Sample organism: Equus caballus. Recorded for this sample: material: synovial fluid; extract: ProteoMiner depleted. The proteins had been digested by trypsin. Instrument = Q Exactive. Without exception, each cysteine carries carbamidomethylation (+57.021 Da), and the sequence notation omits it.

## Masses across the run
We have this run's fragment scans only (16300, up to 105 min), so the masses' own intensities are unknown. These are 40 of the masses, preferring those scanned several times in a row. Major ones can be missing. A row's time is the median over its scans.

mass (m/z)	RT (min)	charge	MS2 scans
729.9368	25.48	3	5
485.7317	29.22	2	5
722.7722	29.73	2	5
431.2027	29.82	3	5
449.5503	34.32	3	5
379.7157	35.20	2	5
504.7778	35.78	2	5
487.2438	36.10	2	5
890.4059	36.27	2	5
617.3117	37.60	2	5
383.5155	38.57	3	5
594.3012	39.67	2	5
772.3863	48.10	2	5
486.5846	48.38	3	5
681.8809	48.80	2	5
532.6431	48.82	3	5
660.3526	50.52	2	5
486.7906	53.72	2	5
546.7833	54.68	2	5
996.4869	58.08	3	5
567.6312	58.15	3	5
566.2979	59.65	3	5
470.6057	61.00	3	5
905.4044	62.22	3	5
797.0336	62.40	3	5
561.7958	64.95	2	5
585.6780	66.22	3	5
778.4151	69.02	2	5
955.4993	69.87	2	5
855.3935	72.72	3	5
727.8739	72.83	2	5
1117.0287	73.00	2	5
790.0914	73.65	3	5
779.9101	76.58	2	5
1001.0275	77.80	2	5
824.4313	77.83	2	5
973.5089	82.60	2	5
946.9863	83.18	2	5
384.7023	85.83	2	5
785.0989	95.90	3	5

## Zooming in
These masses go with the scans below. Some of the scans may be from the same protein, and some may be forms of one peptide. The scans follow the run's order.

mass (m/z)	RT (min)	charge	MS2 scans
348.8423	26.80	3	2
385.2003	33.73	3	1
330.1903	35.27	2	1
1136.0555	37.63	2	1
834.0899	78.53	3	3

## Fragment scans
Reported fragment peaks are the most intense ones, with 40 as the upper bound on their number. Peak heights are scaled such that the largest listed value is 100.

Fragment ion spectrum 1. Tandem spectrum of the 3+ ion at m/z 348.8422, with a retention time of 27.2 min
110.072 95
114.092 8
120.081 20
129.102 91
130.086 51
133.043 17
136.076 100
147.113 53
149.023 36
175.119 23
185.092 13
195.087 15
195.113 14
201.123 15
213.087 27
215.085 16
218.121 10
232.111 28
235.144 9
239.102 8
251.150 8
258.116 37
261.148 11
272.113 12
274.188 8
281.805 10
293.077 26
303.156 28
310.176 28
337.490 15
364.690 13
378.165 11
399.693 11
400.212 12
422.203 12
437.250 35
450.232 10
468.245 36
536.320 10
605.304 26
Annotated peaks:
m/z 136.076: imm(Y)
m/z 110.072: imm(H)
m/z 129.102: y1-H2O
m/z 147.113: y1
m/z 130.086: y1-NH3
m/z 468.245: y4
m/z 303.156: y5^2
m/z 310.176: y2
m/z 213.087: PD internal
m/z 605.304: y5
m/z 195.087: HG internal
m/z 185.092: PD-CO internal
m/z 422.203: b4-H2O
m/z 450.232: y4-H2O
m/z 251.150: IH internal
Proposed sequence: NPDIHGTYK [99%]

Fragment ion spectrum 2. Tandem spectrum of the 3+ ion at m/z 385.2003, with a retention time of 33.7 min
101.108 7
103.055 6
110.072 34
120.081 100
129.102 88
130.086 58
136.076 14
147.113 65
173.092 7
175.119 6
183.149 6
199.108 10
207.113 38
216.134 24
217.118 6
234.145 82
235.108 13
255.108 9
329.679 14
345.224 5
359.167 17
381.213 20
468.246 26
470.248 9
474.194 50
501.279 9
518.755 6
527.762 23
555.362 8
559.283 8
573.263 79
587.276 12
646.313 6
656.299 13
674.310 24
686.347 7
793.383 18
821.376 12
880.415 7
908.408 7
Annotated peaks:
m/z 120.081: imm(F)
m/z 129.102: y1-H2O
m/z 234.145: y2
m/z 573.263: b5
m/z 147.113: y1
m/z 130.086: y1-NH3
m/z 474.194: DRSD internal
m/z 207.113: SF-CO internal
m/z 468.246: y4
m/z 216.134: y2-H2O
m/z 527.762: y9^2
m/z 381.213: y3
m/z 359.167: DRS internal
m/z 235.108: SF internal
m/z 470.248: y8^2
m/z 101.108: imm(K)
m/z 686.347: b6
m/z 217.118: y2-NH3
m/z 518.755: y9-H2O^2
Proposed sequence: VDRSDLSFSK [99%]

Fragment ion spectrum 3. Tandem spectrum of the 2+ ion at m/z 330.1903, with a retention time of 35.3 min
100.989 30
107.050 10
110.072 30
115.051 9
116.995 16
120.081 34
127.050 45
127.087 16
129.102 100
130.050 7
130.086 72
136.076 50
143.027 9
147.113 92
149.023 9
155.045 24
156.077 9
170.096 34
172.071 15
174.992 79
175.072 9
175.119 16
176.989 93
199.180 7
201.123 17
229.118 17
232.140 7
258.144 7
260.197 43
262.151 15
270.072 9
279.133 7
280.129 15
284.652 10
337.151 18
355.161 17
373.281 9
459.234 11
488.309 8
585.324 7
Annotated peaks:
m/z 129.102: y1-H2O
m/z 147.113: y1
m/z 130.086: y1-NH3
m/z 260.197: y2
m/z 172.071: b3
m/z 373.281: y3
m/z 115.051: b2
m/z 488.309: y4
m/z 585.324: y6-NH3
Proposed sequence: GGGDILK [99%]

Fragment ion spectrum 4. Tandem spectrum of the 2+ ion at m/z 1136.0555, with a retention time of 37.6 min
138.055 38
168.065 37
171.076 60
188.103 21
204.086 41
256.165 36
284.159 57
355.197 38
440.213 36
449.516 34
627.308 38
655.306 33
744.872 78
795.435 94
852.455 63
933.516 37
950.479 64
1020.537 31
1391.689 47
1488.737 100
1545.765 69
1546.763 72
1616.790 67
Annotated peaks:
m/z 1488.737: y17
m/z 795.435: y8
m/z 744.872: y17^2
m/z 1546.763: y18 isotope
m/z 1545.765: y18
m/z 1616.790: y19
m/z 950.479: y22^2
m/z 852.455: y9
m/z 171.076: P[+15.9949]G internal
m/z 284.159: P[+15.9949]GI internal
m/z 1391.689: y16
m/z 627.308: a8
m/z 355.197: AP[+15.9949]GI internal
m/z 655.306: b8
m/z 1020.537: y11
Proposed sequence: GEGGAP[+15.9949]GIAGPP[+15.9949]GGSGPAGPP[+15.9949]GPQGVK [35%]

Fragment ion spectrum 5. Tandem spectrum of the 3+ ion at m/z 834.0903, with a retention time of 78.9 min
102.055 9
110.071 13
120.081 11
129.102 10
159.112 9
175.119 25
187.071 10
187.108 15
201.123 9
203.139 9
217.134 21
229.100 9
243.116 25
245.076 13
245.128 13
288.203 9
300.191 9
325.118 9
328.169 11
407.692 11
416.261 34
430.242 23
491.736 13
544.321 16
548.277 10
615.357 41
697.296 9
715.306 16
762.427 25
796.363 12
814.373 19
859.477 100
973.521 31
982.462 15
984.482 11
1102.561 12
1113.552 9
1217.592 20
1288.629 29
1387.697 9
Annotated peaks:
m/z 859.477: y8
m/z 615.357: y6
m/z 416.261: y4
m/z 973.521: y9
m/z 1288.629: y12
m/z 762.427: y7
m/z 175.119: y1
m/z 430.242: y8^2
m/z 217.134: PF-CO internal
m/z 1217.592: y11
m/z 814.373: b9
m/z 544.321: y5
m/z 715.306: b8
m/z 982.462: b11-H2O
m/z 187.108: b2
m/z 245.076: DE internal
m/z 245.128: PF internal
m/z 796.363: b9-H2O
m/z 1102.561: y10
m/z 328.169: PMV internal
m/z 120.081: imm(F)
m/z 187.071: AD internal
m/z 697.296: b8-H2O
m/z 1113.552: b12
m/z 159.112: a2
m/z 229.100: PM internal
m/z 1387.697: y13
m/z 201.123: SL internal
m/z 102.055: imm(E)
m/z 288.203: y2
m/z 300.191: VSL internal
Proposed sequence: VSN[+0.9840]GAGPMVVSLVADENPFAQGALR [90%]

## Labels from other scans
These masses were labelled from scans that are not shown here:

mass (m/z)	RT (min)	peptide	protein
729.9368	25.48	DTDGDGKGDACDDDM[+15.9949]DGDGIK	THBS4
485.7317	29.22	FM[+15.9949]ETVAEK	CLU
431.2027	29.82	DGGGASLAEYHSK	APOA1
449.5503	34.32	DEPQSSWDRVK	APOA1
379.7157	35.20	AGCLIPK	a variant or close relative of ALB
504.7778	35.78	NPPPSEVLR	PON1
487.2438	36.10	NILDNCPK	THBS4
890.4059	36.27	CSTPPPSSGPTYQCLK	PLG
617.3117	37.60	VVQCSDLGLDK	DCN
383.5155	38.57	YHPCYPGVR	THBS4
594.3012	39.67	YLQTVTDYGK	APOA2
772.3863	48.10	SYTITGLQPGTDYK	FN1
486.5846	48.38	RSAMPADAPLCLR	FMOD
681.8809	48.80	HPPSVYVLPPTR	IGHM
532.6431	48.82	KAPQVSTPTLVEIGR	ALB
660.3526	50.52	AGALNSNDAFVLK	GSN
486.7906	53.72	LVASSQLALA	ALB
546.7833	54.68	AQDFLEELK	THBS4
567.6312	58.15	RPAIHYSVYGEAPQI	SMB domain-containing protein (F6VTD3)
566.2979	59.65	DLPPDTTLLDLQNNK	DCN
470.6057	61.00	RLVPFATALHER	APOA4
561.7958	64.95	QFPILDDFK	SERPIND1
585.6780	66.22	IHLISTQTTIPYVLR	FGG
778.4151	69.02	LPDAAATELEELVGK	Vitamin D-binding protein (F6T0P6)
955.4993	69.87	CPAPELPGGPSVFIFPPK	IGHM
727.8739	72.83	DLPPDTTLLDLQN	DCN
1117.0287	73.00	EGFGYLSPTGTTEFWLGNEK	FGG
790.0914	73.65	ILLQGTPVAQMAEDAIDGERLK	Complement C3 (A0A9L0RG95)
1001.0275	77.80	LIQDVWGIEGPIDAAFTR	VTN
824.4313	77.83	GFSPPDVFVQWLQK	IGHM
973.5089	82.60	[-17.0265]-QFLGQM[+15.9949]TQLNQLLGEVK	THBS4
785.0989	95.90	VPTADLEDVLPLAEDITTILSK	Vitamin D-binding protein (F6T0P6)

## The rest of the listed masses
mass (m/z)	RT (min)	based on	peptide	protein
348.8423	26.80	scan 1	NPDIHGTYK	SERPINF1
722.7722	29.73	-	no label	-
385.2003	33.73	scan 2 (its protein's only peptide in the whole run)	VDRSDLSFSK	B2M (rests on one peptide)
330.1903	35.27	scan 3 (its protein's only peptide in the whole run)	GGGDILK	TSHZ2 (rests on one peptide)
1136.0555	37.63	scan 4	GEGGAP[+15.9949]GIAGPP[+15.9949]GGSGPAGPP[+15.9949]GPQGVK (only a guess)	COL3A1, if the peptide is right
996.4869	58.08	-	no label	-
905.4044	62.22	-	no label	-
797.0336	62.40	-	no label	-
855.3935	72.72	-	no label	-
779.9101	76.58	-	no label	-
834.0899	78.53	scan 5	VSN[+0.9840]GAGPMVVSLVADENPFAQGALR	GSN
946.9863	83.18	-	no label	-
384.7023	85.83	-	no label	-